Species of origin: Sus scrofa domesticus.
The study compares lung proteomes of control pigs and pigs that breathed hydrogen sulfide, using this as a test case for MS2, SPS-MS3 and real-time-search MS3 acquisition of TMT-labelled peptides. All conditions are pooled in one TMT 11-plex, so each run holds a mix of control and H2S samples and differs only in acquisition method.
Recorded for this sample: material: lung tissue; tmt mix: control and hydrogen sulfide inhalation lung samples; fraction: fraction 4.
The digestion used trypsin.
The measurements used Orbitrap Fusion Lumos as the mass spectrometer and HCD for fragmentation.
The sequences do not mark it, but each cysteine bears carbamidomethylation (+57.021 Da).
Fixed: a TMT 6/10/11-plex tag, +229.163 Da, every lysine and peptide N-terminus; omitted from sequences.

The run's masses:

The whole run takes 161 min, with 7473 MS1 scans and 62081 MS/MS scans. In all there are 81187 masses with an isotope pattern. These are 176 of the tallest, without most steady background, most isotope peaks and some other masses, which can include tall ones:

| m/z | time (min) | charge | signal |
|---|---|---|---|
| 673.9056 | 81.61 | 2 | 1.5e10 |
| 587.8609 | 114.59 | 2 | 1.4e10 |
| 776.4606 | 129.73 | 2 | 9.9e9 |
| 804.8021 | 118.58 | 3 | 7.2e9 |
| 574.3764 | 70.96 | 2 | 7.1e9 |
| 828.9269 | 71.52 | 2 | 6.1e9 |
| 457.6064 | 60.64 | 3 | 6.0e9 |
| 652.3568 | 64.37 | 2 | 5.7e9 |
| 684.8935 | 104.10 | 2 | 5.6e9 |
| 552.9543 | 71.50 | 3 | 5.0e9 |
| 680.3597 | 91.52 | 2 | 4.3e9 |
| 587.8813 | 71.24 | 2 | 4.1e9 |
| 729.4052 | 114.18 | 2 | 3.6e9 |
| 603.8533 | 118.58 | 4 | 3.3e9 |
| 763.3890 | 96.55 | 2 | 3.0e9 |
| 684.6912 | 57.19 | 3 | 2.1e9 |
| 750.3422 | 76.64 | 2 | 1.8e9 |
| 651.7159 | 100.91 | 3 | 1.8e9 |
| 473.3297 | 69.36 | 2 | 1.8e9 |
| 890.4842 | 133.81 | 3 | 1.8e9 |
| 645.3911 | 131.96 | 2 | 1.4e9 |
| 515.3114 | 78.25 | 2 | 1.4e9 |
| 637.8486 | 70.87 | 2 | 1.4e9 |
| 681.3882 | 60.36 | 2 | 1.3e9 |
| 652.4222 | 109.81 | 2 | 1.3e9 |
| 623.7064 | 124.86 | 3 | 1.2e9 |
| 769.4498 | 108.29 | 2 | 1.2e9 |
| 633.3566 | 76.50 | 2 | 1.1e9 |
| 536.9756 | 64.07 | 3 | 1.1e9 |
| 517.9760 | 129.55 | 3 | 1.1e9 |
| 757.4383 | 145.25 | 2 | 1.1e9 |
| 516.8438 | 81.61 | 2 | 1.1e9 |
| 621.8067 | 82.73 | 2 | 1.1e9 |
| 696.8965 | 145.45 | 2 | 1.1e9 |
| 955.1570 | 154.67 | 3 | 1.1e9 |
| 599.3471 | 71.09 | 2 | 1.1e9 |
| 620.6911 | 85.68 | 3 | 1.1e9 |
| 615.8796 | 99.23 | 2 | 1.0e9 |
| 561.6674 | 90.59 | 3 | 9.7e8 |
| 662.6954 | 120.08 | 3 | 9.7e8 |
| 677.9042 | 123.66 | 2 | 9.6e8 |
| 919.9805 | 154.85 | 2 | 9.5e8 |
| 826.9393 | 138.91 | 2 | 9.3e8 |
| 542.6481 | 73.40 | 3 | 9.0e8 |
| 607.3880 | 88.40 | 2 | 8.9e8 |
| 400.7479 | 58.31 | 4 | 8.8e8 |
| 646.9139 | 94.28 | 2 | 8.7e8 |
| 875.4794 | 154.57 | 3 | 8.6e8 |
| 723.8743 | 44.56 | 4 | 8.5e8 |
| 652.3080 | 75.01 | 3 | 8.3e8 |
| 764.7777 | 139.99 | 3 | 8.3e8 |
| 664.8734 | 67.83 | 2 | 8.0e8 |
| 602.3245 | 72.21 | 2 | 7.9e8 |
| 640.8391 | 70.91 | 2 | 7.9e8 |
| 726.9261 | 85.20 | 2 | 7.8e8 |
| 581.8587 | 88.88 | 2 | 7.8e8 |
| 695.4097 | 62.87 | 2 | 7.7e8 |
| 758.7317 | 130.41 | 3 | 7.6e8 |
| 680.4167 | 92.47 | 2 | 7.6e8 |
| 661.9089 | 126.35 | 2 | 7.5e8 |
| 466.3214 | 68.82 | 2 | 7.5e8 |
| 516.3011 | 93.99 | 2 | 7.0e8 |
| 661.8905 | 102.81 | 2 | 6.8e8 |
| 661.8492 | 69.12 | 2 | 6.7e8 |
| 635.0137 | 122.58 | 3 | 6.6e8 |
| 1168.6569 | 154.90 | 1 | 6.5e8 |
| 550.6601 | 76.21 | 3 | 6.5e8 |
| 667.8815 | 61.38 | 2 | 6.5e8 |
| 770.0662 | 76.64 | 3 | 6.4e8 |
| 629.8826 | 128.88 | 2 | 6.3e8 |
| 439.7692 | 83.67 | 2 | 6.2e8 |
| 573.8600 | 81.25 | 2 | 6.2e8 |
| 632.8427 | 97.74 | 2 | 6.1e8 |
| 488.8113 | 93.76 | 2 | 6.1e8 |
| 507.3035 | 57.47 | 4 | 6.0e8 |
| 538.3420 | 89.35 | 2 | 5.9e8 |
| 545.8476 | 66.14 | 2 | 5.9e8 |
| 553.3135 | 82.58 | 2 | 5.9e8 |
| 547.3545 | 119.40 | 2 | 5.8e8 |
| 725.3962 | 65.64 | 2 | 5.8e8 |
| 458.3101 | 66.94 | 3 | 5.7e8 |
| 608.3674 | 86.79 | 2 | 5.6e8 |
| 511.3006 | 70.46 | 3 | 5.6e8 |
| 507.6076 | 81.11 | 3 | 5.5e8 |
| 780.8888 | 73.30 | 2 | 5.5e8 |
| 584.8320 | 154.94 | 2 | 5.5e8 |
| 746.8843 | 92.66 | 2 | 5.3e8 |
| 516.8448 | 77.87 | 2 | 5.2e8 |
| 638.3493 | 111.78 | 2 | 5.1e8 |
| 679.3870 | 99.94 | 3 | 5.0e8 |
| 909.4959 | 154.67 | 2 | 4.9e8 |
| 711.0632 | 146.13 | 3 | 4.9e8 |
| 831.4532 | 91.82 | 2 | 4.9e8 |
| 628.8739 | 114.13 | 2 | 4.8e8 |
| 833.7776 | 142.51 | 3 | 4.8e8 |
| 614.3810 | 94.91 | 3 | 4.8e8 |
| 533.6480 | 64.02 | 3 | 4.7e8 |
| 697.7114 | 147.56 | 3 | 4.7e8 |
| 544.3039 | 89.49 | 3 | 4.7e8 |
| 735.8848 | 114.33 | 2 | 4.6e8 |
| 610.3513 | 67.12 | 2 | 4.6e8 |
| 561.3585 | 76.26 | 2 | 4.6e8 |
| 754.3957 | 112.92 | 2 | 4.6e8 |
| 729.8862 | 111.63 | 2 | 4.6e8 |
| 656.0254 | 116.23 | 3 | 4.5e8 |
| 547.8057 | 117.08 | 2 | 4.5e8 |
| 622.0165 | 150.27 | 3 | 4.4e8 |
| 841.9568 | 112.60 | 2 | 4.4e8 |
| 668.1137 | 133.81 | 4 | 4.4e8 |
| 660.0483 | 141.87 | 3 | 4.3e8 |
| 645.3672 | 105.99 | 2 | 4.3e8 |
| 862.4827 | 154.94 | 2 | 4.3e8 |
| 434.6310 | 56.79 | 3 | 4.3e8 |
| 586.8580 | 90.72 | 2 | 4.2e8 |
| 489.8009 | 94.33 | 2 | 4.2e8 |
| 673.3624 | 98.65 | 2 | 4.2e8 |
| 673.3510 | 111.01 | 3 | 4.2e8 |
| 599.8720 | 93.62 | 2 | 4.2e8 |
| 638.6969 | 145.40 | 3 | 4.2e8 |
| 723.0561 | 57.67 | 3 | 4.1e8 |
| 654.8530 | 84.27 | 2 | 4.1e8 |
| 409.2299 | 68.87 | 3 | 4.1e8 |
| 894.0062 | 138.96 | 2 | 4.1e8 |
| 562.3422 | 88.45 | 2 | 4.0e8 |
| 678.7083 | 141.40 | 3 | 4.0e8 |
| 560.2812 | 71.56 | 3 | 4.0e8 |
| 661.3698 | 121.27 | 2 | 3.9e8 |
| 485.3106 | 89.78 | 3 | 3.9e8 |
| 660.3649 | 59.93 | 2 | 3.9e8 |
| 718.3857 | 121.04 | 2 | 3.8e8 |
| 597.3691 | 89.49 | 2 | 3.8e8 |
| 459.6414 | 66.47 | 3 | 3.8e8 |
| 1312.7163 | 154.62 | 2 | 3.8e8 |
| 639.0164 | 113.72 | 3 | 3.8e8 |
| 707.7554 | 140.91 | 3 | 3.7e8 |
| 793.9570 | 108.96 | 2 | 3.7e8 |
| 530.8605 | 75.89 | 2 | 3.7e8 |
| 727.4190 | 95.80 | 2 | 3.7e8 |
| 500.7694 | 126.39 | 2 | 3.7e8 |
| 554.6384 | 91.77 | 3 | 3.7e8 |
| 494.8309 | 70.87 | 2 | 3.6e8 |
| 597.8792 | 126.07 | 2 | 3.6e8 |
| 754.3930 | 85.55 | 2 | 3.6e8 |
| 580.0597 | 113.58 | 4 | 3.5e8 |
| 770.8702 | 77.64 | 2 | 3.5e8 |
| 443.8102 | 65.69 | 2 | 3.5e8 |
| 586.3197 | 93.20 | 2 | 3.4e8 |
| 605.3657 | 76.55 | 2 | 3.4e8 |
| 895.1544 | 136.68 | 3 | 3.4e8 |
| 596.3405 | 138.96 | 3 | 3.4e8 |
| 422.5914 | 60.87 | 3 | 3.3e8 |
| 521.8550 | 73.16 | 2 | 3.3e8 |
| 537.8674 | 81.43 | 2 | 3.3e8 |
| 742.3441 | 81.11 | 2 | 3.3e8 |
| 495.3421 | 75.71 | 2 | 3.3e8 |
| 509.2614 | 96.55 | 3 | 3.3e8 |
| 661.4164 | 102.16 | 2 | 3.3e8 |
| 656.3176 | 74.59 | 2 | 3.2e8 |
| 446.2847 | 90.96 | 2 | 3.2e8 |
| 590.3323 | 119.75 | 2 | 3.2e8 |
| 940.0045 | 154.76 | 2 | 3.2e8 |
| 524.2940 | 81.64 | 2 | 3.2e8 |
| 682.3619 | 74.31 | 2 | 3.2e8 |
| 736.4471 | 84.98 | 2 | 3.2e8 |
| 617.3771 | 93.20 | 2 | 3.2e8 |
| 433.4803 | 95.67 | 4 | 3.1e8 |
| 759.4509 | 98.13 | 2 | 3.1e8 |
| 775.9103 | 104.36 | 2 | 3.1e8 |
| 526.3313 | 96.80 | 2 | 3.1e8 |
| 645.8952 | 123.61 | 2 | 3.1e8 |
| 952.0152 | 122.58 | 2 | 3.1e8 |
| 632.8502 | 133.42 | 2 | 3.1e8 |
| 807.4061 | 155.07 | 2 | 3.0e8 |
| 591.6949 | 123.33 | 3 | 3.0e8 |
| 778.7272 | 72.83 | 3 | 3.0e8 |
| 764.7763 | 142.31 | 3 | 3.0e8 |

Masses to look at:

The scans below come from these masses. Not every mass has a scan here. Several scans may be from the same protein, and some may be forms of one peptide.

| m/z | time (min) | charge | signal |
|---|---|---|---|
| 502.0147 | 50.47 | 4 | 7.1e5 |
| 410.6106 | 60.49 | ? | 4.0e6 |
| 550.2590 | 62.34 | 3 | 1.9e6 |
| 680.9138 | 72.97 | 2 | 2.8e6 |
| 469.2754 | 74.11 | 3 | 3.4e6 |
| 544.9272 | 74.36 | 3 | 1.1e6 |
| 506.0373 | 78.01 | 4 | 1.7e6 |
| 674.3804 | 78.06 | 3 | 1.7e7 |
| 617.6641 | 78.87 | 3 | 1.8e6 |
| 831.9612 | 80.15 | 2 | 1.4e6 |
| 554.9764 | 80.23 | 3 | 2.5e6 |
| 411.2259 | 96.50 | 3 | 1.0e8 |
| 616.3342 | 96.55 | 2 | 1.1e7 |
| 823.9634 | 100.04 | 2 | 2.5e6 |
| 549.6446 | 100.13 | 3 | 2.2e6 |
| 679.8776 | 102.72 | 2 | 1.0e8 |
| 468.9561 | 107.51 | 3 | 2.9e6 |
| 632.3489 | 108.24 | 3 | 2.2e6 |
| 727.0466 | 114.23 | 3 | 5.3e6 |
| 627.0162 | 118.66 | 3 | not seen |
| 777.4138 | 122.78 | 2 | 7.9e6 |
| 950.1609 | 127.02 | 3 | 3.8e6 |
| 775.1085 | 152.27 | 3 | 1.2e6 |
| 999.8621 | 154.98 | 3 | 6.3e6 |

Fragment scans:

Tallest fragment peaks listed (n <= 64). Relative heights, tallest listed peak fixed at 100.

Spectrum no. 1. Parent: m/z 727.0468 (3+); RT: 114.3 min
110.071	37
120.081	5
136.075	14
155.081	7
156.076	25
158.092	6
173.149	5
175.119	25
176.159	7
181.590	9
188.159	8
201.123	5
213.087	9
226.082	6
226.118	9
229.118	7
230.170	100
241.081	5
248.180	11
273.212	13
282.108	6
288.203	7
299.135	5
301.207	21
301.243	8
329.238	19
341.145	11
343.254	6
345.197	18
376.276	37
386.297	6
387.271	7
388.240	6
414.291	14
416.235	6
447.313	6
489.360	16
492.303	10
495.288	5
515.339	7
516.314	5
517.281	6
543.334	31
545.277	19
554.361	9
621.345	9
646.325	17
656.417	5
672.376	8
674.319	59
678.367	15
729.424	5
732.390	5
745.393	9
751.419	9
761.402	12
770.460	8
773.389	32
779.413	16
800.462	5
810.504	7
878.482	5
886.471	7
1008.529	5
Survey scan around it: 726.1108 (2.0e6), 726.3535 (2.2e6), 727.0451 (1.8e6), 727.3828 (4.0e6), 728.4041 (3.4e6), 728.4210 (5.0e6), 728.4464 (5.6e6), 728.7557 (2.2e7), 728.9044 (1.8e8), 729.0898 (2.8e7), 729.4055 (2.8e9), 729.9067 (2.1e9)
Peak labels: [(136.075, "Imm-Y"), (158.092, "y1-NH3"), (175.119, "y1"), (230.170, "tag ion"), (288.203, "y2"), (301.243, "a1"), (329.238, "b1"), (387.271, "y3"), (492.303, "b2"), (516.314, "y4"), (621.345, "b3"), (678.367, "b4"), (729.424, "y6"), (751.419, "a5"), (761.402, "b5-H2O"), (779.413, "b5"), (800.462, "y7"), (878.482, "b6")]
Plausible peptides: {"VYEGTVEENQANVEVLR picked at isotope +1": "high"}
Protein: Cadherin domain-containing protein (A0A8D0QMC6)

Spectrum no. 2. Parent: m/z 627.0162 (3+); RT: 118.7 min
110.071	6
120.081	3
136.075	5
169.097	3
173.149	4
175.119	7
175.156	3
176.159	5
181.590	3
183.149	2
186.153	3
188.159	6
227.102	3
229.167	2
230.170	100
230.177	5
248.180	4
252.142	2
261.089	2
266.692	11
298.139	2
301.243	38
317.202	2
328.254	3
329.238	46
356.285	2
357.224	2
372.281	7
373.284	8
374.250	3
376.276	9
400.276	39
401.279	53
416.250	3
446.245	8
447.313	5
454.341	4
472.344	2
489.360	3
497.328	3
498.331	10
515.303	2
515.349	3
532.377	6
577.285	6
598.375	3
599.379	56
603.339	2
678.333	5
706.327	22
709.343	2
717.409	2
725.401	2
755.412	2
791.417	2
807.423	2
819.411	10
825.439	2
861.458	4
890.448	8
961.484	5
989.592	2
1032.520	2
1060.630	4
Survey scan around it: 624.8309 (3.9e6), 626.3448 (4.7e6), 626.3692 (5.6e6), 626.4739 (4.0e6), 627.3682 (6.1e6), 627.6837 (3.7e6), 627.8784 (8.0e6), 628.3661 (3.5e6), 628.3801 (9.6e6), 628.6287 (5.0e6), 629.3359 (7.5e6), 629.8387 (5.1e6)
Peak labels: [(175.119, "y1"), (230.170, "tag ion"), (266.692, "y2²⁺"), (317.202, "b1"), (446.245, "b2"), (515.349, "y2-NH3"), (532.377, "y2"), (577.285, "b3"), (678.333, "a4"), (706.327, "b4"), (717.409, "y11²⁺"), (791.417, "a5"), (819.411, "b5"), (890.448, "b6"), (961.484, "b7"), (989.592, "y7"), (1032.520, "b8"), (1060.630, "y8")]
Plausible peptides: {"SEMELAAALSDKR": "high"}
Protein: Lamin-B2 (A0A8D1BXB3)

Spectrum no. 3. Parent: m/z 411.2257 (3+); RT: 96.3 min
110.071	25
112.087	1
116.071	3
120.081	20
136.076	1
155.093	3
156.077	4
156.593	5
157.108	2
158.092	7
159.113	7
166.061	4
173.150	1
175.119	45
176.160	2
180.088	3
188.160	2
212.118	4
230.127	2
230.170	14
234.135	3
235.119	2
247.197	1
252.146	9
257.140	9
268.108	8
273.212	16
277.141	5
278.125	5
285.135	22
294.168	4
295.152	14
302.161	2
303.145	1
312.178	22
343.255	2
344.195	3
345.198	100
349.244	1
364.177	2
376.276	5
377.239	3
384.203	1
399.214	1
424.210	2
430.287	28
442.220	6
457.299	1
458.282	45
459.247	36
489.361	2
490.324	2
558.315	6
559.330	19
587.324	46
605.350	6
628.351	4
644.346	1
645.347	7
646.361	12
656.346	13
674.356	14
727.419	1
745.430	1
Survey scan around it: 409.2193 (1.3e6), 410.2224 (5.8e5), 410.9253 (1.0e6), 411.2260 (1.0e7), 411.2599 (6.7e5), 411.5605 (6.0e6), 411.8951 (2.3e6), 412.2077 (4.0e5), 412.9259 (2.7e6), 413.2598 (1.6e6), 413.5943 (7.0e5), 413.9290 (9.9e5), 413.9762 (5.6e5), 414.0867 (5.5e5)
Peak labels: [(110.071, "Imm-H"), (112.087, "Imm-R-NH3"), (120.081, "Imm-F"), (156.593, "y2²⁺"), (157.108, "y1-H2O"), (158.092, "y1-NH3"), (175.119, "y1"), (230.127, "y3²⁺"), (230.170, "tag ion"), (257.140, "int FH-CO"), (285.135, "int FH"), (294.168, "y2-H2O"), (295.152, "y2-NH3"), (312.178, "y2"), (345.198, "b1"), (384.203, "int VFH"), (430.287, "a2"), (442.220, "y3-NH3"), (458.282, "b2"), (459.247, "y3"), (558.315, "y4"), (559.330, "a3"), (587.324, "b3"), (645.347, "y5"), (646.361, "a4"), (656.346, "b4-H2O"), (674.356, "b4")]
Plausible peptides: {"DLESVFHR": "high"}
Protein: Lamin-B2 (A0A8D1BXB3)

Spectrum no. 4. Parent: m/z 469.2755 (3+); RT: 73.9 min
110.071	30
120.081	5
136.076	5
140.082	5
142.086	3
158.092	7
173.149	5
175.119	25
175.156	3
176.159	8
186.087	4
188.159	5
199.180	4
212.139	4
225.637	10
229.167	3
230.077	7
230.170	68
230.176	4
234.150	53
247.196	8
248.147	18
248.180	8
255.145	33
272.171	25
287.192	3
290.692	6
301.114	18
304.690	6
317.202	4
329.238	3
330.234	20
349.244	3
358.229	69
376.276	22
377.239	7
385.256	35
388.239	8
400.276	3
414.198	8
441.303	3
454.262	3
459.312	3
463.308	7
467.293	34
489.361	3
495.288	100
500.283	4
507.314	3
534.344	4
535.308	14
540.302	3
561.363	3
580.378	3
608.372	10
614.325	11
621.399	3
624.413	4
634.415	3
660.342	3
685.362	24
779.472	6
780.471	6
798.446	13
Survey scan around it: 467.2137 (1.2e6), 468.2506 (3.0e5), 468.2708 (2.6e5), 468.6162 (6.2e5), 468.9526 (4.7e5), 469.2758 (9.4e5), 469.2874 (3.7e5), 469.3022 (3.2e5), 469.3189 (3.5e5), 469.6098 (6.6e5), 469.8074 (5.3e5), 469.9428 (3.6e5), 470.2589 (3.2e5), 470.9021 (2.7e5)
Peak labels: [(110.071, "Imm-H"), (158.092, "y1-NH3"), (175.119, "y1"), (186.087, "int AN"), (230.077, "int ND"), (230.170, "tag ion"), (248.147, "b2²⁺"), (255.145, "y2-NH3"), (272.171, "y2"), (301.114, "int AND"), (304.690, "b3²⁺"), (330.234, "a1"), (358.229, "b1"), (385.256, "y3"), (388.239, "b5-NH3²⁺"), (414.198, "int LAND"), (467.293, "a2"), (495.288, "b2"), (500.283, "y4"), (580.378, "a3"), (608.372, "b3"), (614.325, "y5"), (685.362, "y6"), (798.446, "y7")]
Plausible peptides: {"QHLLANDIPR": "high"}
Protein: small monomeric GTPase (RAB33B, A0A8D1U6R1)

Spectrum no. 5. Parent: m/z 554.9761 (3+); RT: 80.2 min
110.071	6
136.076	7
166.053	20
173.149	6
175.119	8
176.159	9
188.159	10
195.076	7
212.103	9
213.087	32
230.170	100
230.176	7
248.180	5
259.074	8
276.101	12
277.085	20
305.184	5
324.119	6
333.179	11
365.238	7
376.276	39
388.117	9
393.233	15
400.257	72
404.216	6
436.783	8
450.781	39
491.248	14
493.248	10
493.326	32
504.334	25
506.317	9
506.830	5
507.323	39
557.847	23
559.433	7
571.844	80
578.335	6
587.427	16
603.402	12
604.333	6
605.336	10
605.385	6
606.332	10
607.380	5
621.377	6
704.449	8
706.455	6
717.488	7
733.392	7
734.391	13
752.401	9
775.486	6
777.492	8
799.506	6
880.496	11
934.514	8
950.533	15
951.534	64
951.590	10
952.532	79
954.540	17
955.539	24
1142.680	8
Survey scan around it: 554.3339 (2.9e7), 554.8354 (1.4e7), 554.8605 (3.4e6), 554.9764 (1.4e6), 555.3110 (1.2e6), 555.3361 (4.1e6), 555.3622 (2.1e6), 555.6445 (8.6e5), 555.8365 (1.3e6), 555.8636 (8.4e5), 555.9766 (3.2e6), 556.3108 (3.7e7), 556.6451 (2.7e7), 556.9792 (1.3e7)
Peak labels: [(166.053, "y1"), (230.170, "tag ion"), (276.101, "y2-H2O"), (277.085, "y2-NH3"), (400.257, "b3²⁺"), (450.781, "b4²⁺"), (507.323, "b5²⁺"), (559.433, "a1"), (571.844, "b6²⁺"), (587.427, "b1"), (621.377, "b7²⁺"), (799.506, "b3"), (1142.680, "b6")]
Plausible peptides: {"KPDTIEVQQM[+15.9949]": "high"}
Protein: Moesin (MSN, P26042) (or a close relative)

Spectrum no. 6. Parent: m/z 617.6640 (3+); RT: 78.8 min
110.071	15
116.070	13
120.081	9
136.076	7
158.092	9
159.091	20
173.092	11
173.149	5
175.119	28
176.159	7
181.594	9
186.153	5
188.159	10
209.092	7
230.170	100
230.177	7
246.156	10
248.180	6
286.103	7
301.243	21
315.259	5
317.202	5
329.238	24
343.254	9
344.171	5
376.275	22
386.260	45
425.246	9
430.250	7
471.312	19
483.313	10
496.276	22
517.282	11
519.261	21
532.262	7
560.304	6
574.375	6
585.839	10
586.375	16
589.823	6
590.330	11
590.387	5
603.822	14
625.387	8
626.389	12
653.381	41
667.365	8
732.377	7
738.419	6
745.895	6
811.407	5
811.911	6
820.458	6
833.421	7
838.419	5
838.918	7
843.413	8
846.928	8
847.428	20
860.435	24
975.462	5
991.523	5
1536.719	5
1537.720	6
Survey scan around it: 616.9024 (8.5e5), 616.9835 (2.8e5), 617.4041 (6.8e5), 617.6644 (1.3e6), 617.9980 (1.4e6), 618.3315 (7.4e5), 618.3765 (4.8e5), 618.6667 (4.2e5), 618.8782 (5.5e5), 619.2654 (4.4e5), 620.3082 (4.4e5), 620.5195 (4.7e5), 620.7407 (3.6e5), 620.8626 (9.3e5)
Peak labels: [(158.092, "y1-NH3"), (159.091, "Imm-W"), (175.119, "y1"), (230.170, "tag ion"), (317.202, "b1"), (344.171, "y2-NH3"), (430.250, "b4-NH3²⁺"), (496.276, "b5²⁺"), (519.261, "b3"), (532.262, "y4"), (560.304, "b6²⁺"), (603.822, "b7²⁺"), (732.377, "y6"), (745.895, "b10²⁺"), (843.413, "y7-NH3"), (860.435, "y7"), (975.462, "y8")]
Plausible peptides: {"SSDKDQSLGNWR": "high"}
Protein: Lamin-B2 (A0A8D1BXB3)

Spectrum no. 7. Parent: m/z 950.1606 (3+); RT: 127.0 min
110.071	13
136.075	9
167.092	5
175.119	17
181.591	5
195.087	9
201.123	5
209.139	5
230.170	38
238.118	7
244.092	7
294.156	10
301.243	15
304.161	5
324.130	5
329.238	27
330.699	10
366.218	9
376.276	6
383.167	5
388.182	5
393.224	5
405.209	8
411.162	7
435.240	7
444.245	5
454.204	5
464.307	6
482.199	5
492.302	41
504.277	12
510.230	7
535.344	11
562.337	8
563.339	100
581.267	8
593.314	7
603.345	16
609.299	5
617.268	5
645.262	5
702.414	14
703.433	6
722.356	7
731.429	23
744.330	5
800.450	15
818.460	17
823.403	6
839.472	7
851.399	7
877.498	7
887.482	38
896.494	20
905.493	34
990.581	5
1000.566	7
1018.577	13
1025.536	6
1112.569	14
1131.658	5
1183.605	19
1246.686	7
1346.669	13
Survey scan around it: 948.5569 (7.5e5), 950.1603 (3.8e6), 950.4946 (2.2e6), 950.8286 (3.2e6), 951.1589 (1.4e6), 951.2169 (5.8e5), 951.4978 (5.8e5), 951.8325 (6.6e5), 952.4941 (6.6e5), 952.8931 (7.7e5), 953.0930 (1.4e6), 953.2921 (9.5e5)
Peak labels: [(110.071, "Imm-H"), (136.075, "Imm-Y"), (167.092, "int GH-CO"), (175.119, "y1"), (195.087, "int GH"), (201.123, "int SL"), (230.170, "tag ion"), (244.092, "int DQ"), (294.156, "int GHV"), (301.243, "a1"), (304.161, "y2"), (324.130, "int EGH"), (329.238, "b1"), (388.182, "y3-NH3"), (393.224, "int GHVV"), (405.209, "y3"), (411.162, "int SEGH"), (464.307, "a2"), (492.302, "b2"), (504.277, "y4"), (535.344, "a3"), (563.339, "b3"), (603.345, "y5"), (702.414, "y6"), (703.433, "a5"), (731.429, "b5"), (800.450, "b6-H2O"), (818.460, "b6"), (839.472, "y7"), (877.498, "a7"), (887.482, "b7-H2O"), (896.494, "y8"), (905.493, "b7"), (990.581, "a8"), (1000.566, "b8-H2O"), (1018.577, "b8"), (1025.536, "y9"), (1112.569, "y10"), (1131.658, "b9"), (1183.605, "y11"), (1246.686, "b10"), (1346.669, "y12")]
Plausible peptides: {"VYAPASSLLDQQYASEGHVVVTER": "high"}
Protein: Cadherin domain-containing protein (A0A8D0QMC6)

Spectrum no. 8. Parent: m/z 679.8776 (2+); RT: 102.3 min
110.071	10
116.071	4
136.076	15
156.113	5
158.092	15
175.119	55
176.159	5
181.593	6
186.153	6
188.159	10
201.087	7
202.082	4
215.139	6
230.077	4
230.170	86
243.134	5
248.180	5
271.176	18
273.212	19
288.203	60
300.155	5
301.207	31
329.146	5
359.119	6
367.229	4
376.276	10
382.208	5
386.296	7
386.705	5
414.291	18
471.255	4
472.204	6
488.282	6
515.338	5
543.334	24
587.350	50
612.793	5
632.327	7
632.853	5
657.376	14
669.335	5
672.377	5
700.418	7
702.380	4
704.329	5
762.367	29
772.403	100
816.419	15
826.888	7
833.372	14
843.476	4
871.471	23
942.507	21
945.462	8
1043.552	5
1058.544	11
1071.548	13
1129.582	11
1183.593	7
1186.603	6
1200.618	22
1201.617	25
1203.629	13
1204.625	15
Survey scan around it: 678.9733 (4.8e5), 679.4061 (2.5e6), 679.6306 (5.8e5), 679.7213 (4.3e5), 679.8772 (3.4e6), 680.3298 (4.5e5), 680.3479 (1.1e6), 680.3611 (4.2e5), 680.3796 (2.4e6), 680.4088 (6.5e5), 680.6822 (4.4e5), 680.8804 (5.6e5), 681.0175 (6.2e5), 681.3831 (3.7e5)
Peak labels: [(158.092, "y1-NH3"), (175.119, "y1"), (201.087, "int AE"), (202.082, "int ND-CO"), (215.139, "int LE-CO"), (230.077, "int ND"), (230.170, "tag ion"), (243.134, "int LE"), (271.176, "y2-NH3"), (273.212, "a1"), (288.203, "y2"), (300.155, "int VAE"), (301.207, "b1"), (329.146, "int NDV"), (359.119, "int END"), (386.296, "a2"), (414.291, "b2"), (471.255, "y4-NH3"), (472.204, "int LEND"), (488.282, "y4"), (515.338, "a3"), (543.334, "b3"), (587.350, "y5"), (657.376, "b4"), (702.380, "y6"), (772.403, "b5"), (816.419, "y7"), (843.476, "a6"), (871.471, "b6"), (942.507, "b7"), (945.462, "y8"), (1043.552, "a8"), (1058.544, "y9"), (1071.548, "b8")]
Plausible peptides: {"ALENDVAELR": "high"}
Protein: Lamin-B2 (A0A8D1BXB3)

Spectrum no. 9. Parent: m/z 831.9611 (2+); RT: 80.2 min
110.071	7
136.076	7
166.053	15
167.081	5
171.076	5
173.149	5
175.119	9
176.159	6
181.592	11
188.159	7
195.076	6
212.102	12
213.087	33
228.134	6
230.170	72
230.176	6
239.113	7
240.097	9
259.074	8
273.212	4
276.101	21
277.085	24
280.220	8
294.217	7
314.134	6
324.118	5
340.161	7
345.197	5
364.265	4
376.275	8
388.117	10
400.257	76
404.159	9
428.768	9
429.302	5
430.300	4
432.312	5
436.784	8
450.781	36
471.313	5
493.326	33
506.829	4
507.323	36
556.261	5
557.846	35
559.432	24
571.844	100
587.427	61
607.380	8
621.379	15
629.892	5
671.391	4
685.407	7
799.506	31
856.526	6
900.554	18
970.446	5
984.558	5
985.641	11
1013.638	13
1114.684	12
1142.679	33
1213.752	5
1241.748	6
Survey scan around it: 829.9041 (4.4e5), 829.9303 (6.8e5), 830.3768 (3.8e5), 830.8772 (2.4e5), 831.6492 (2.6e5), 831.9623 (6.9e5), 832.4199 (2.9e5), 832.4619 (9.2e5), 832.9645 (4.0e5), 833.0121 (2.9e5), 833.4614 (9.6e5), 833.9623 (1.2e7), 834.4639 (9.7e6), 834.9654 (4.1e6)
Same neutral mass as scan 5, in a different charge state and at about the same time. Shared peaks include that scan's b1, b3, b5²⁺, b6, b6²⁺, b7²⁺ and y1.
Peak labels: [(166.053, "y1"), (230.170, "tag ion"), (276.101, "y2-H2O"), (277.085, "y2-NH3"), (314.134, "int PDT"), (404.159, "y3-H2O"), (507.323, "b5²⁺"), (556.261, "int PDTIE"), (559.432, "a1"), (571.844, "b6²⁺"), (587.427, "b1"), (621.379, "b7²⁺"), (685.407, "b8²⁺"), (799.506, "b3"), (900.554, "b4"), (985.641, "a5"), (1013.638, "b5"), (1114.684, "a6"), (1142.679, "b6"), (1213.752, "a7"), (1241.748, "b7")]
Plausible peptides: {"KPDTIEVQQM[+15.9949]": "high"}
Protein: Moesin (MSN, P26042) (or a close relative)

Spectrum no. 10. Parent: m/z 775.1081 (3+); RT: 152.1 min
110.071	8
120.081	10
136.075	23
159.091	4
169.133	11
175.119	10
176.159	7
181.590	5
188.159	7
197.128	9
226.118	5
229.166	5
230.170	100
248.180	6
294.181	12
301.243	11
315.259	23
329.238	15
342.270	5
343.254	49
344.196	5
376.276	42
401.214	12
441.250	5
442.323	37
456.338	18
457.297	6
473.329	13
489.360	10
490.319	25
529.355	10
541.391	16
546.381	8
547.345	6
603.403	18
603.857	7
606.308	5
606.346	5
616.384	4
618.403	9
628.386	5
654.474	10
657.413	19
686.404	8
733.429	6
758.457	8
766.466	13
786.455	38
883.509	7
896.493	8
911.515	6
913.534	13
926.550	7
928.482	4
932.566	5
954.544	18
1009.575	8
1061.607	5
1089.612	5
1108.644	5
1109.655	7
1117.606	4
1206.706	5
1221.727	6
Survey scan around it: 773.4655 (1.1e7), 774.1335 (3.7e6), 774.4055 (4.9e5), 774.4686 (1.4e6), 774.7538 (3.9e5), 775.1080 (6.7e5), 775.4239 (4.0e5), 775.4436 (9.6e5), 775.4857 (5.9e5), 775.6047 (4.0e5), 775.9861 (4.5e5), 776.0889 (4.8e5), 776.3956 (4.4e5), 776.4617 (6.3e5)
Peak labels: [(120.081, "Imm-F"), (136.075, "Imm-Y"), (169.133, "int PV-CO"), (197.128, "int PV"), (230.170, "tag ion"), (294.181, "int PPV"), (315.259, "a1"), (343.254, "b1"), (344.196, "int PVF"), (376.276, "y1"), (441.250, "int PPVF"), (442.323, "b2"), (490.319, "y2"), (529.355, "b3"), (603.403, "y3"), (603.857, "y8²⁺"), (657.413, "b4"), (758.457, "a5"), (766.466, "y4"), (786.455, "b5"), (883.509, "b6"), (913.534, "y5"), (926.550, "a7"), (954.544, "b7"), (1089.612, "a8"), (1109.655, "y7"), (1117.606, "b8"), (1206.706, "y8")]
Plausible peptides: {"IVSQEPAYPPVFYLNK": "high"}
Protein: Cadherin domain-containing protein (A0A8D0QMC6)

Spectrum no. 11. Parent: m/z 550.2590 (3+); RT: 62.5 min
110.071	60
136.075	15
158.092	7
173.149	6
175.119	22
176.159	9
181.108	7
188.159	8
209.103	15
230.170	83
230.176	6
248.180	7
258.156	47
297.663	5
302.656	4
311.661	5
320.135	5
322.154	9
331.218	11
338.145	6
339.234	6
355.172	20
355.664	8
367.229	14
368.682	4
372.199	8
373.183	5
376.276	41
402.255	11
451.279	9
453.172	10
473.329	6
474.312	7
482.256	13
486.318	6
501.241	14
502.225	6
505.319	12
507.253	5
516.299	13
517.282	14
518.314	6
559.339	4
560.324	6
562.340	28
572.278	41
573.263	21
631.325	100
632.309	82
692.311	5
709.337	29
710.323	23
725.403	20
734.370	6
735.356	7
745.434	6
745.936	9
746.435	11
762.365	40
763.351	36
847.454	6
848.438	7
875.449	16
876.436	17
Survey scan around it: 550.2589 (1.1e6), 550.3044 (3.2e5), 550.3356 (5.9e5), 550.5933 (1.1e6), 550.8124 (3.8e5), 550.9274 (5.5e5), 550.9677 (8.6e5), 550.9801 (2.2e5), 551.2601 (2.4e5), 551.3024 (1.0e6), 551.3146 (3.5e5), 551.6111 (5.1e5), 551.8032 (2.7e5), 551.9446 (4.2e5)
Peak labels: [(110.071, "Imm-H"), (158.092, "y1-NH3"), (175.119, "y1"), (230.170, "tag ion"), (258.156, "y2-CH4SO"), (320.135, "int HAE-H2O"), (322.154, "y2"), (331.218, "b1"), (338.145, "int HAE"), (372.199, "y3-CH4SO"), (402.255, "b2"), (501.241, "y4-CH4SO"), (507.253, "b7²⁺"), (517.282, "b3"), (572.278, "y5-CH4SO"), (632.309, "b4"), (709.337, "y6-CH4SO"), (735.356, "a5"), (763.351, "b5"), (848.438, "a6"), (876.436, "b6")]
Plausible peptides: {"TAN[+0.9840]DMIHAENM[+15.9949]R": "medium", "TANDMIHAEN[+0.9840]M[+15.9949]R": "very low"}
The doubt is over which residue is modified.
Protein: Moesin (MSN, P26042)

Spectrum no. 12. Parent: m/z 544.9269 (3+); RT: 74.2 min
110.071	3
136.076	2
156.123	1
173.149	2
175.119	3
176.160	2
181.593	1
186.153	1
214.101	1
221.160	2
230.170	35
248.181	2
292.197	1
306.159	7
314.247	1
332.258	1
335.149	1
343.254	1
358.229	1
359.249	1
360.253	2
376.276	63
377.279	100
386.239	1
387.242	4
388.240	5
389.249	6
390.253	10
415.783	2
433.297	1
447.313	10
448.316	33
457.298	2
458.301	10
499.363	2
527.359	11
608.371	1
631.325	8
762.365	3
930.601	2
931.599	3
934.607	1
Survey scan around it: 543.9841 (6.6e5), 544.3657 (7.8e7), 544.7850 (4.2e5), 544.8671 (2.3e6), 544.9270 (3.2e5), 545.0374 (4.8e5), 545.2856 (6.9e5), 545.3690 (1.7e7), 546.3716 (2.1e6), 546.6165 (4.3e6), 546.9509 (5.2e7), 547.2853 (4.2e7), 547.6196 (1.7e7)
Peak labels: [(110.071, "Imm-H"), (175.119, "y1"), (230.170, "tag ion"), (306.159, "y2"), (631.325, "b4"), (762.365, "b5")]
Plausible peptides: {"TANDMIHAEN[+0.9840]MR": "very low"}
Protein: Moesin (MSN, P26042), if the peptide is right

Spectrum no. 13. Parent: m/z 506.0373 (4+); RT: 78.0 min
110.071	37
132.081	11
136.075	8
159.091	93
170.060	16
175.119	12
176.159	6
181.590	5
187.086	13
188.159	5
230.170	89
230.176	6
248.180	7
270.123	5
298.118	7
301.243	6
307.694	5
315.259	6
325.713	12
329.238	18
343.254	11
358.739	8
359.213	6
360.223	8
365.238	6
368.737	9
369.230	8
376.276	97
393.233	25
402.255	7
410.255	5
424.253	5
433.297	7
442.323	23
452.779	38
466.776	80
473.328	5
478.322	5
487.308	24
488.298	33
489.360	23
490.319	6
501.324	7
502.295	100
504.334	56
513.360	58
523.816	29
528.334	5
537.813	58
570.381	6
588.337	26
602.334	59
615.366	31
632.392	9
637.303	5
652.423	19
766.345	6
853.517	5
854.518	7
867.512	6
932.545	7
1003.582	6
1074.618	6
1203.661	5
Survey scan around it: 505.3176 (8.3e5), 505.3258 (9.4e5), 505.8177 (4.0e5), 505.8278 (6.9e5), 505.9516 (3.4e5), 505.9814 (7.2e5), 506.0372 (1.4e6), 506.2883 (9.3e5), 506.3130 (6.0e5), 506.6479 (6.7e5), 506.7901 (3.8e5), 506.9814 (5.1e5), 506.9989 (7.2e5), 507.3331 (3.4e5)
Peak labels: [(159.091, "Imm-W"), (230.170, "tag ion"), (358.739, "b2²⁺"), (376.276, "y1"), (402.255, "b3²⁺"), (466.776, "b4²⁺"), (487.308, "y2-NH3"), (502.295, "b5²⁺"), (504.334, "y2"), (537.813, "b6²⁺"), (602.334, "b7²⁺"), (615.366, "y3-NH3"), (632.392, "y3"), (932.545, "b4"), (1003.582, "b5"), (1074.618, "b6"), (1203.661, "b7")]
Plausible peptides: {"KESEAAEWQQK": "high"}
Protein: Moesin (MSN, P26042)

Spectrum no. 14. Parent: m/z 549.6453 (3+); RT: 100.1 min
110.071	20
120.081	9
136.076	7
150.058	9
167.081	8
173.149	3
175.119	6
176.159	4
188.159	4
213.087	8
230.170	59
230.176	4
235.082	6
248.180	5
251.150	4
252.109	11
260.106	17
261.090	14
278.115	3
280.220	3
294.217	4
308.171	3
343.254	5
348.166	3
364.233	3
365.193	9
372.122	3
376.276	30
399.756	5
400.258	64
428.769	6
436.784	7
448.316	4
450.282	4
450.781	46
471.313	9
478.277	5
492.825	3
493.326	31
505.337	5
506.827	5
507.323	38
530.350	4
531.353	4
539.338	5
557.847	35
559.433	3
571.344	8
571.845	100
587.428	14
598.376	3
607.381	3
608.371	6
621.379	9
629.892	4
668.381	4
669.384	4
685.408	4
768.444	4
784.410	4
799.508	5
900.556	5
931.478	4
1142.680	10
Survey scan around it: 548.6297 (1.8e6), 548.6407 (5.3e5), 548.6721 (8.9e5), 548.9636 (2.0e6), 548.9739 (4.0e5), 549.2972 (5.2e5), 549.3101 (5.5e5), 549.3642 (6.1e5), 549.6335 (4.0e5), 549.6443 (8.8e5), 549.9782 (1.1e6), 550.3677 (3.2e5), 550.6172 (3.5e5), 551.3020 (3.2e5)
Relative to scan 5, the neutral mass is about 15.99 Da lighter. The peaks in common include that scan's b1, b3, b3²⁺, b4²⁺, b5²⁺, b6, b6²⁺ and b7²⁺. Moved by the same mass: scan 5's y1 to 150.058.
Peak labels: [(150.058, "y1"), (213.087, "int PD"), (230.170, "tag ion"), (260.106, "y2-H2O"), (261.090, "y2-NH3"), (278.115, "y2"), (294.217, "b1²⁺"), (400.258, "b3²⁺"), (450.781, "b4²⁺"), (507.323, "b5²⁺"), (559.433, "a1"), (571.845, "b6²⁺"), (587.428, "b1"), (621.379, "b7²⁺"), (685.408, "b8²⁺"), (799.508, "b3"), (900.556, "b4"), (1142.680, "b6")]
Plausible peptides: {"KPDTIEVQQM": "high"}
Protein: Moesin (MSN, P26042) (or a close relative)

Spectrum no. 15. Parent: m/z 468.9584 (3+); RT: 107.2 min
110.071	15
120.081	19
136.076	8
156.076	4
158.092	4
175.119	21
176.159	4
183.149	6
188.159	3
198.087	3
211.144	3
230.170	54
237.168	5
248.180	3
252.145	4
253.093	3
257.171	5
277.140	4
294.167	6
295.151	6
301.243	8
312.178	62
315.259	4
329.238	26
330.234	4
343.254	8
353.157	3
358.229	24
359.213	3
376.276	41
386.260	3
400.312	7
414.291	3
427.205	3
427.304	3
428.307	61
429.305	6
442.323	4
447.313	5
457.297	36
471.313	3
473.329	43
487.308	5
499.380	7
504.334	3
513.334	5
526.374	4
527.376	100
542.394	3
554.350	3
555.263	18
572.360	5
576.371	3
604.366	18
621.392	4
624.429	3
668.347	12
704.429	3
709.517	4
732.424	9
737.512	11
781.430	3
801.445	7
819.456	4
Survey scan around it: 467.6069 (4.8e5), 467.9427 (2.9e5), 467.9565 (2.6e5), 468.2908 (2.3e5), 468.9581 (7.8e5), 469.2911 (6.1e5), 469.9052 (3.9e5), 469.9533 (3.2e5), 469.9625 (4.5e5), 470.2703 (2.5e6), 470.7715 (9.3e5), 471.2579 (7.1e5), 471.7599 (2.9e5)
Peak labels: [(110.071, "Imm-H"), (158.092, "y1-NH3"), (175.119, "y1"), (183.149, "int PL-CO"), (211.144, "int PL"), (230.170, "tag ion"), (253.093, "int DH"), (294.167, "y2-H2O"), (295.151, "y2-NH3"), (301.243, "a1"), (312.178, "y2"), (329.238, "b1"), (400.312, "a2"), (427.205, "y3"), (428.307, "b2"), (499.380, "a3"), (527.376, "b3"), (555.263, "y5"), (624.429, "b4"), (668.347, "y6"), (709.517, "a5"), (737.512, "b5"), (781.430, "y7")]
Plausible peptides: {"VVVPLLGADHR": "fairly high"}
Protein: Cadherin domain-containing protein (A0A8D0QMC6)

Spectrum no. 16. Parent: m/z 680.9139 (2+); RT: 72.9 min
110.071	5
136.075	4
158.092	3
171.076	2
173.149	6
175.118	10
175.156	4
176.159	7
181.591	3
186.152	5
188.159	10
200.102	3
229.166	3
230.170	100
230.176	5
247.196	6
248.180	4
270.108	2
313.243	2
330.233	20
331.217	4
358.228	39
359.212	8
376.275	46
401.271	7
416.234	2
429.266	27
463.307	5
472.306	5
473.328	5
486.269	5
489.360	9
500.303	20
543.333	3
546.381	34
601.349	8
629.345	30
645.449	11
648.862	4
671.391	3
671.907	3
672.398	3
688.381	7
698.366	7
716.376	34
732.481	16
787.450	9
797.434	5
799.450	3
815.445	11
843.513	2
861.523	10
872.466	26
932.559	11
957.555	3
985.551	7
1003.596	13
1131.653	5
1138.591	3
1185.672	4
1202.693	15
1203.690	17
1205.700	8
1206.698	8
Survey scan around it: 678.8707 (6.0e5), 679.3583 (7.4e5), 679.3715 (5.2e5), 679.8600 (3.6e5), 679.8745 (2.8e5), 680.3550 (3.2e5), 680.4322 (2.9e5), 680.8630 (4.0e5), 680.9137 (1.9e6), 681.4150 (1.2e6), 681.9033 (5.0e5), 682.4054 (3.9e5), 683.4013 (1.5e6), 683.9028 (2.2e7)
Peak labels: [(230.170, "tag ion"), (331.217, "a1"), (359.212, "b1"), (376.275, "y1"), (463.307, "y2"), (543.333, "b3"), (671.391, "b4"), (671.907, "precursor-H2O²⁺"), (672.398, "precursor-NH3²⁺"), (799.450, "b5"), (957.555, "a7"), (985.551, "b7")]
Plausible peptides: {"ELAQQVSK": "fairly high", "VNGESVIGK": "very low"}
Another sequence also explains some of the peaks.
Protein: ATP-dependent RNA helicase (A0A8D0VZQ9)

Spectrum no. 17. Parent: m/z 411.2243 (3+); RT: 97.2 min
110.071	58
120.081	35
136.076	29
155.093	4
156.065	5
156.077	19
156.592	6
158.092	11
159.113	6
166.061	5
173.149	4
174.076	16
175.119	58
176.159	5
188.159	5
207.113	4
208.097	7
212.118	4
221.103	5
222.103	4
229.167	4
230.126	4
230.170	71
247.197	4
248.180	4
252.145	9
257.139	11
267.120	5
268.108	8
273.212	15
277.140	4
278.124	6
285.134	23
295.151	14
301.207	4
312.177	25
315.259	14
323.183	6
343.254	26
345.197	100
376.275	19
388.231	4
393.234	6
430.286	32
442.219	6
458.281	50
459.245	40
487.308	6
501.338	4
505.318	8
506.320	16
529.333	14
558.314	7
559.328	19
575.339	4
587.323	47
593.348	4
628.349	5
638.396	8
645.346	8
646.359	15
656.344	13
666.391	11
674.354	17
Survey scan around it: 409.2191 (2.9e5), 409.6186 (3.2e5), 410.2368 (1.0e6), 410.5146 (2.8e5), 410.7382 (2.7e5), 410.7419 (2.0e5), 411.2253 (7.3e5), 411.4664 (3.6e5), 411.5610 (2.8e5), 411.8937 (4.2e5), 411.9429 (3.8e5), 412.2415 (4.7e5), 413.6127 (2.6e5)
Same precursor as scan 3. The peaks in common include scan 3's b4, y1, y2, y2²⁺, y3, y3²⁺, y4 and y5.
Peak labels: [(110.071, "Imm-H"), (120.081, "Imm-F"), (156.592, "y2²⁺"), (158.092, "y1-NH3"), (175.119, "y1"), (230.126, "y3²⁺"), (230.170, "tag ion"), (257.139, "int FH-CO"), (285.134, "int FH"), (295.151, "y2-NH3"), (312.177, "y2"), (345.197, "b1"), (430.286, "a2"), (442.219, "y3-NH3"), (458.281, "b2"), (459.245, "y3"), (558.314, "y4"), (559.328, "a3"), (587.323, "b3"), (645.346, "y5"), (646.359, "a4"), (656.344, "b4-H2O"), (674.354, "b4")]
Plausible peptides: {"DLESVFHR": "high"}
Protein: Lamin-B2 (A0A8D1BXB3)

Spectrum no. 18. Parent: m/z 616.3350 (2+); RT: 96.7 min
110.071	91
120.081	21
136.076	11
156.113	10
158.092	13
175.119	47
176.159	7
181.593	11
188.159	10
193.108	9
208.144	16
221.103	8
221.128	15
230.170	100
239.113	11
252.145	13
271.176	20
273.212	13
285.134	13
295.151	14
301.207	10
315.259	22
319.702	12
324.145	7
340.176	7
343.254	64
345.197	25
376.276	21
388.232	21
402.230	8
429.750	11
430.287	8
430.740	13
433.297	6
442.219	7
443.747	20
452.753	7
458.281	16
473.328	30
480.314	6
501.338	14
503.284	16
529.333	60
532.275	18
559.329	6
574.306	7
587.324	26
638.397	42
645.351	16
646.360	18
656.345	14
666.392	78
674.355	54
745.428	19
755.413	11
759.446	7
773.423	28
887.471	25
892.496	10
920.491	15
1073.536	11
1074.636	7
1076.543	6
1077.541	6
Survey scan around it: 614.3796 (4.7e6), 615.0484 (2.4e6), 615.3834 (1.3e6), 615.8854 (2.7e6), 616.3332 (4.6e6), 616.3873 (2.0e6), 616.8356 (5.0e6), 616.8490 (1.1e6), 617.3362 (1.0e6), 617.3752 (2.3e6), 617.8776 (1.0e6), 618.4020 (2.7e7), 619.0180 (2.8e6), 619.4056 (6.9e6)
Same neutral mass as scan 3, in a different charge state and at about the same time. Recurring here: that scan's b1, b2, b3, b4, y1 and y5.
Peak labels: [(110.071, "Imm-H"), (120.081, "Imm-F"), (158.092, "y1-NH3"), (175.119, "y1"), (230.170, "tag ion"), (295.151, "y2-NH3"), (345.197, "b1"), (430.287, "a2"), (442.219, "y3-NH3"), (458.281, "b2"), (559.329, "a3"), (587.324, "b3"), (645.351, "y5"), (646.360, "a4"), (656.345, "b4-H2O"), (674.355, "b4"), (745.428, "a5"), (755.413, "b5-H2O"), (773.423, "b5"), (887.471, "y7"), (892.496, "a6"), (920.491, "b6")]
Plausible peptides: {"DLESVFHR": "high"}
Protein: Lamin-B2 (A0A8D1BXB3)

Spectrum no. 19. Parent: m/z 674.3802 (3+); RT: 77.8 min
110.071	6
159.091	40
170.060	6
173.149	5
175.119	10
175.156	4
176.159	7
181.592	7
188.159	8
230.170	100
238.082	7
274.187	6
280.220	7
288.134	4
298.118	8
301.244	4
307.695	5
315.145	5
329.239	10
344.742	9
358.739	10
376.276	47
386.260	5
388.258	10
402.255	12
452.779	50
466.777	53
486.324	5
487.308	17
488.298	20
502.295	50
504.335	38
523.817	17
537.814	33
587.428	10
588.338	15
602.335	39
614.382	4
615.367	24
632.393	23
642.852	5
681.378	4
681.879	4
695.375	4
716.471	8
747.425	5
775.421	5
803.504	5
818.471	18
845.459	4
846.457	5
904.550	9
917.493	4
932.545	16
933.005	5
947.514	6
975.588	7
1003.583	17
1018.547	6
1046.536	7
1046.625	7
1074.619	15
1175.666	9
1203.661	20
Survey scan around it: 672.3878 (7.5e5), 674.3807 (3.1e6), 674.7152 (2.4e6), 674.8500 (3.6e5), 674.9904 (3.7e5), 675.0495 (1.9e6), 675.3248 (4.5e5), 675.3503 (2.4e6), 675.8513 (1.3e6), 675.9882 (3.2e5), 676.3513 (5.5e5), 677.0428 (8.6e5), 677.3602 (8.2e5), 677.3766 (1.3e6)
The same neutral mass as scan 13, at another charge and at about the same time. The peaks in common include scan 13's b5²⁺, b6, b6²⁺, b7, b7²⁺, y1, y2 and y3.
Peak labels: [(159.091, "Imm-W"), (230.170, "tag ion"), (315.145, "int WQ"), (358.739, "b2²⁺"), (376.276, "y1"), (402.255, "b3²⁺"), (466.777, "b4²⁺"), (486.324, "y2-H2O"), (487.308, "y2-NH3"), (502.295, "b5²⁺"), (504.335, "y2"), (537.814, "b6²⁺"), (587.428, "b1"), (602.335, "b7²⁺"), (614.382, "y3-H2O"), (615.367, "y3-NH3"), (632.393, "y3"), (695.375, "b8²⁺"), (716.471, "b2"), (803.504, "b3"), (818.471, "y4"), (904.550, "a4"), (932.545, "b4"), (947.514, "y5"), (975.588, "a5"), (1003.583, "b5"), (1018.547, "y6"), (1046.625, "a6"), (1074.619, "b6"), (1175.666, "a7"), (1203.661, "b7")]
Plausible peptides: {"KESEAAEWQQK": "high"}
Protein: Moesin (MSN, P26042)

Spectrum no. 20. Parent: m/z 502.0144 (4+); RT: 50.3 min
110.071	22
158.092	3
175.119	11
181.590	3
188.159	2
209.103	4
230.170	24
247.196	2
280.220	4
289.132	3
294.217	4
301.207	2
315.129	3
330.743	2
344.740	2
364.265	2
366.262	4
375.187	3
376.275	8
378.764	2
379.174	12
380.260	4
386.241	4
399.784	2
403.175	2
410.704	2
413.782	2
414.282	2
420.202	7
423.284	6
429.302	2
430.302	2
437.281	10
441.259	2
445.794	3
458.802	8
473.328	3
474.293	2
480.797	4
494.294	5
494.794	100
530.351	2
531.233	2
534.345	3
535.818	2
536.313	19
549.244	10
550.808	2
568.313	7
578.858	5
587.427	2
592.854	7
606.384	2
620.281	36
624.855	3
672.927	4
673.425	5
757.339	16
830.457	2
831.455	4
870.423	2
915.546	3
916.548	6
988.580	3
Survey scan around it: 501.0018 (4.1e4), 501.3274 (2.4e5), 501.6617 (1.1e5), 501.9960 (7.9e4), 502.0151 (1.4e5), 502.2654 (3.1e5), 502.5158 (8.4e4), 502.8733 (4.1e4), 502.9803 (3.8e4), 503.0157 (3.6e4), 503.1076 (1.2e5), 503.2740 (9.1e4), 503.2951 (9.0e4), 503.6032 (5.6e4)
Peak labels: [(110.071, "Imm-H"), (158.092, "y1-NH3"), (175.119, "y1"), (209.103, "int HA"), (230.170, "tag ion"), (289.132, "y2-NH3"), (294.217, "b1²⁺"), (315.129, "int AEN"), (344.740, "b2²⁺"), (379.174, "y6²⁺"), (380.260, "b3²⁺"), (403.175, "y3-NH3"), (420.202, "y3"), (437.281, "b4²⁺"), (494.794, "b5²⁺"), (531.233, "y4-H2O"), (549.244, "y4"), (568.313, "b6²⁺"), (587.427, "b1"), (620.281, "y5"), (624.855, "b7²⁺"), (757.339, "y6"), (870.423, "y7"), (988.580, "b5")]
Plausible peptides: {"KTANDM[+15.9949]IHAENMR": "high"}
Protein: Moesin (MSN, P26042)

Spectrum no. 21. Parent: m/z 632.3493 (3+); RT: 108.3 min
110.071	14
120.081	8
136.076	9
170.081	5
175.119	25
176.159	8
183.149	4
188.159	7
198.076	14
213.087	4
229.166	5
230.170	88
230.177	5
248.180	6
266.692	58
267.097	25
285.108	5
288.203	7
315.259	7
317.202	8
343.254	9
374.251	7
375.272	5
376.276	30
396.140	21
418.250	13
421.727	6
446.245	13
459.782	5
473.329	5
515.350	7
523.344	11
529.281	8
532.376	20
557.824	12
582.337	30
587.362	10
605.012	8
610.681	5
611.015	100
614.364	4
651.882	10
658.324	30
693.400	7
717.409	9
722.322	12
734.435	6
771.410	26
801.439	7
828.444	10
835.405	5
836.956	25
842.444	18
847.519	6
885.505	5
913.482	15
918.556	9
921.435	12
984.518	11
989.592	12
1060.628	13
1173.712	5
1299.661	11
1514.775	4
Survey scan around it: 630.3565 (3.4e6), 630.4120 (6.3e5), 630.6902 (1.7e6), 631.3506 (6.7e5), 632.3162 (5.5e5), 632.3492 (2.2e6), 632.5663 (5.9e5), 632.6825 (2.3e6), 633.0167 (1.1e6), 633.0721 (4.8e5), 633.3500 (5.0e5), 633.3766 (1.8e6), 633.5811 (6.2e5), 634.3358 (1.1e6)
Relative to scan 2, this peptide measures about 16.00 Da heavier. Shared peaks include scan 2's b1, b2, y1, y2, y2²⁺, y7 and y8. Moved by the same mass: scan 2's b4 to 722.322, b5 to 835.405.
Peak labels: [(175.119, "y1"), (230.170, "tag ion"), (266.692, "y2²⁺"), (317.202, "b1"), (418.250, "a2"), (446.245, "b2"), (459.782, "y6²⁺"), (515.350, "y2-NH3"), (529.281, "b3-CH4SO"), (532.376, "y2"), (587.362, "y9²⁺"), (611.015, "precursor-CH4SO³⁺"), (651.882, "y10²⁺"), (658.324, "b4-CH4SO"), (717.409, "y4-NH3"), (722.322, "b4"), (734.435, "y4"), (771.410, "b5-CH4SO"), (835.405, "b5"), (842.444, "b6-CH4SO"), (847.519, "y5"), (913.482, "b7-CH4SO"), (918.556, "y6"), (984.518, "b8-CH4SO"), (989.592, "y7"), (1060.628, "y8"), (1173.712, "y9"), (1299.661, "b11-CH4SO")]
Plausible peptides: {"SEM[+15.9949]ELAAALSDKR": "high"}
Protein: Lamin-B2 (A0A8D1BXB3)

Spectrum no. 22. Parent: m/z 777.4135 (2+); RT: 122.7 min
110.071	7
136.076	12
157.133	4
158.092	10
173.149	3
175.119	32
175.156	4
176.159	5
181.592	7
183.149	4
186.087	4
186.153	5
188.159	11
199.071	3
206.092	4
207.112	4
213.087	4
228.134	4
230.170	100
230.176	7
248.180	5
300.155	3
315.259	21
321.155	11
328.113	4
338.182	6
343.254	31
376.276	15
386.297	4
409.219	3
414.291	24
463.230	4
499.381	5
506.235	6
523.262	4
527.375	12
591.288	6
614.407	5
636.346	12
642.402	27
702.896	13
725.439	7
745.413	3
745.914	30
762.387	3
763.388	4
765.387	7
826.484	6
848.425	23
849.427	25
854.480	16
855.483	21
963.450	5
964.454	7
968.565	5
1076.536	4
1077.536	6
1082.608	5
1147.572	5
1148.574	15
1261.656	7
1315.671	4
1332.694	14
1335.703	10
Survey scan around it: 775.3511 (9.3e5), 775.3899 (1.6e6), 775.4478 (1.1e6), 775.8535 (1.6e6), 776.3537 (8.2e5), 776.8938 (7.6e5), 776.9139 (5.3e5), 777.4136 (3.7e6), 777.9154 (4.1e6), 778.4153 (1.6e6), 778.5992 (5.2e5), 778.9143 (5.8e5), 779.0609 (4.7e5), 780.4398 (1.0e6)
Peak labels: [(136.076, "Imm-Y"), (158.092, "y1-NH3"), (175.119, "y1"), (230.170, "tag ion"), (300.155, "int ALD"), (315.259, "a1"), (321.155, "y2-NH3"), (338.182, "y2"), (343.254, "b1"), (386.297, "a2"), (409.219, "y3"), (414.291, "b2"), (499.381, "a3"), (506.235, "y4-NH3"), (523.262, "y4"), (527.375, "b3"), (614.407, "a4"), (636.346, "y5"), (642.402, "b4"), (725.439, "b5-CH4SO"), (745.413, "precursor-CH4SO²⁺"), (765.387, "y6"), (848.425, "y7-CH4SO"), (854.480, "b6-CH4SO"), (963.450, "y8-CH4SO"), (1076.536, "y9-CH4SO"), (1147.572, "y10-CH4SO")]
Plausible peptides: {"LALDM[+15.9949]EINAYR": "high"}
Protein: Lamin-B2 (A0A8D1BXB3)

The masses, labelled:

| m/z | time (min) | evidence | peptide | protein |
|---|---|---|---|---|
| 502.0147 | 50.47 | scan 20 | KTANDM[+15.9949]IHAENMR | MSN |
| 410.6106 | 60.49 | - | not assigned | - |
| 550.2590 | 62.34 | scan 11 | TAN[+0.9840]DMIHAENM[+15.9949]R (site uncertain) | MSN |
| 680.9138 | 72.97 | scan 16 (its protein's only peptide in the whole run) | ELAQQVSK | ATP-dependent RNA helicase (A0A8D0VZQ9) (rests on one peptide) |
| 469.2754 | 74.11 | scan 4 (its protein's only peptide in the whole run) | QHLLANDIPR | RAB33B (rests on one peptide) |
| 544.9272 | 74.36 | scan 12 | TANDMIHAEN[+0.9840]MR (only a guess) | MSN, if the peptide is right |
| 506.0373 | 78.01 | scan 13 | KESEAAEWQQK | MSN |
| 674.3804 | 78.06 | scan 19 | KESEAAEWQQK | MSN |
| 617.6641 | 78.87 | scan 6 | SSDKDQSLGNWR | Lamin-B2 (A0A8D1BXB3) |
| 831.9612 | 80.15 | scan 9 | KPDTIEVQQM[+15.9949] | MSN (or a close relative) |
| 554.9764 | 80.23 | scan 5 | KPDTIEVQQM[+15.9949] | MSN (or a close relative) |
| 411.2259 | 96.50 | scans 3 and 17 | DLESVFHR | Lamin-B2 (A0A8D1BXB3) |
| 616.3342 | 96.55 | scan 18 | DLESVFHR | Lamin-B2 (A0A8D1BXB3) |
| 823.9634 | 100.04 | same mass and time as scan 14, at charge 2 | KPDTIEVQQM | MSN (or a close relative) |
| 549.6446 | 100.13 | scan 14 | KPDTIEVQQM | MSN (or a close relative) |
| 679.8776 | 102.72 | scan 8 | ALENDVAELR | Lamin-B2 (A0A8D1BXB3) |
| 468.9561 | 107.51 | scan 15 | VVVPLLGADHR | Cadherin domain-containing protein (A0A8D0QMC6) |
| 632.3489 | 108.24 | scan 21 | SEM[+15.9949]ELAAALSDKR | Lamin-B2 (A0A8D1BXB3) |
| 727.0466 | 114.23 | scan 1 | VYEGTVEENQANVEVLR picked at isotope +1 | Cadherin domain-containing protein (A0A8D0QMC6) |
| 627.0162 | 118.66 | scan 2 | SEMELAAALSDKR | Lamin-B2 (A0A8D1BXB3) |
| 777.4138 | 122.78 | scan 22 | LALDM[+15.9949]EINAYR | Lamin-B2 (A0A8D1BXB3) |
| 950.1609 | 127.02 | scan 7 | VYAPASSLLDQQYASEGHVVVTER | Cadherin domain-containing protein (A0A8D0QMC6) |
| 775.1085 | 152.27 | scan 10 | IVSQEPAYPPVFYLNK | Cadherin domain-containing protein (A0A8D0QMC6) |
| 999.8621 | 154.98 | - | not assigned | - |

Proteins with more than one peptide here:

- Scans 1, 7, 10 and 15: 4 peptides of Cadherin domain-containing protein (A0A8D0QMC6). These scans cover residues 206-221, 282-298, 676-686 and 976-999 of its 1127 residues.
- Scans 2, 3, 6, 8, 17, 18, 21 and 22: 5 peptides of Lamin-B2 (A0A8D1BXB3). These scans cover residues 157-187, 388-398 and 500-511 of its 742 residues.
- Scans 5, 9, 11, 13, 14, 19 and 20: 4 peptides of Moesin (MSN, P26042). These scans cover residues 296-305, 438-448 and 538-550 of its 577 residues. 1 of the peptides could also come from a close relative. Scan 12 may belong here too.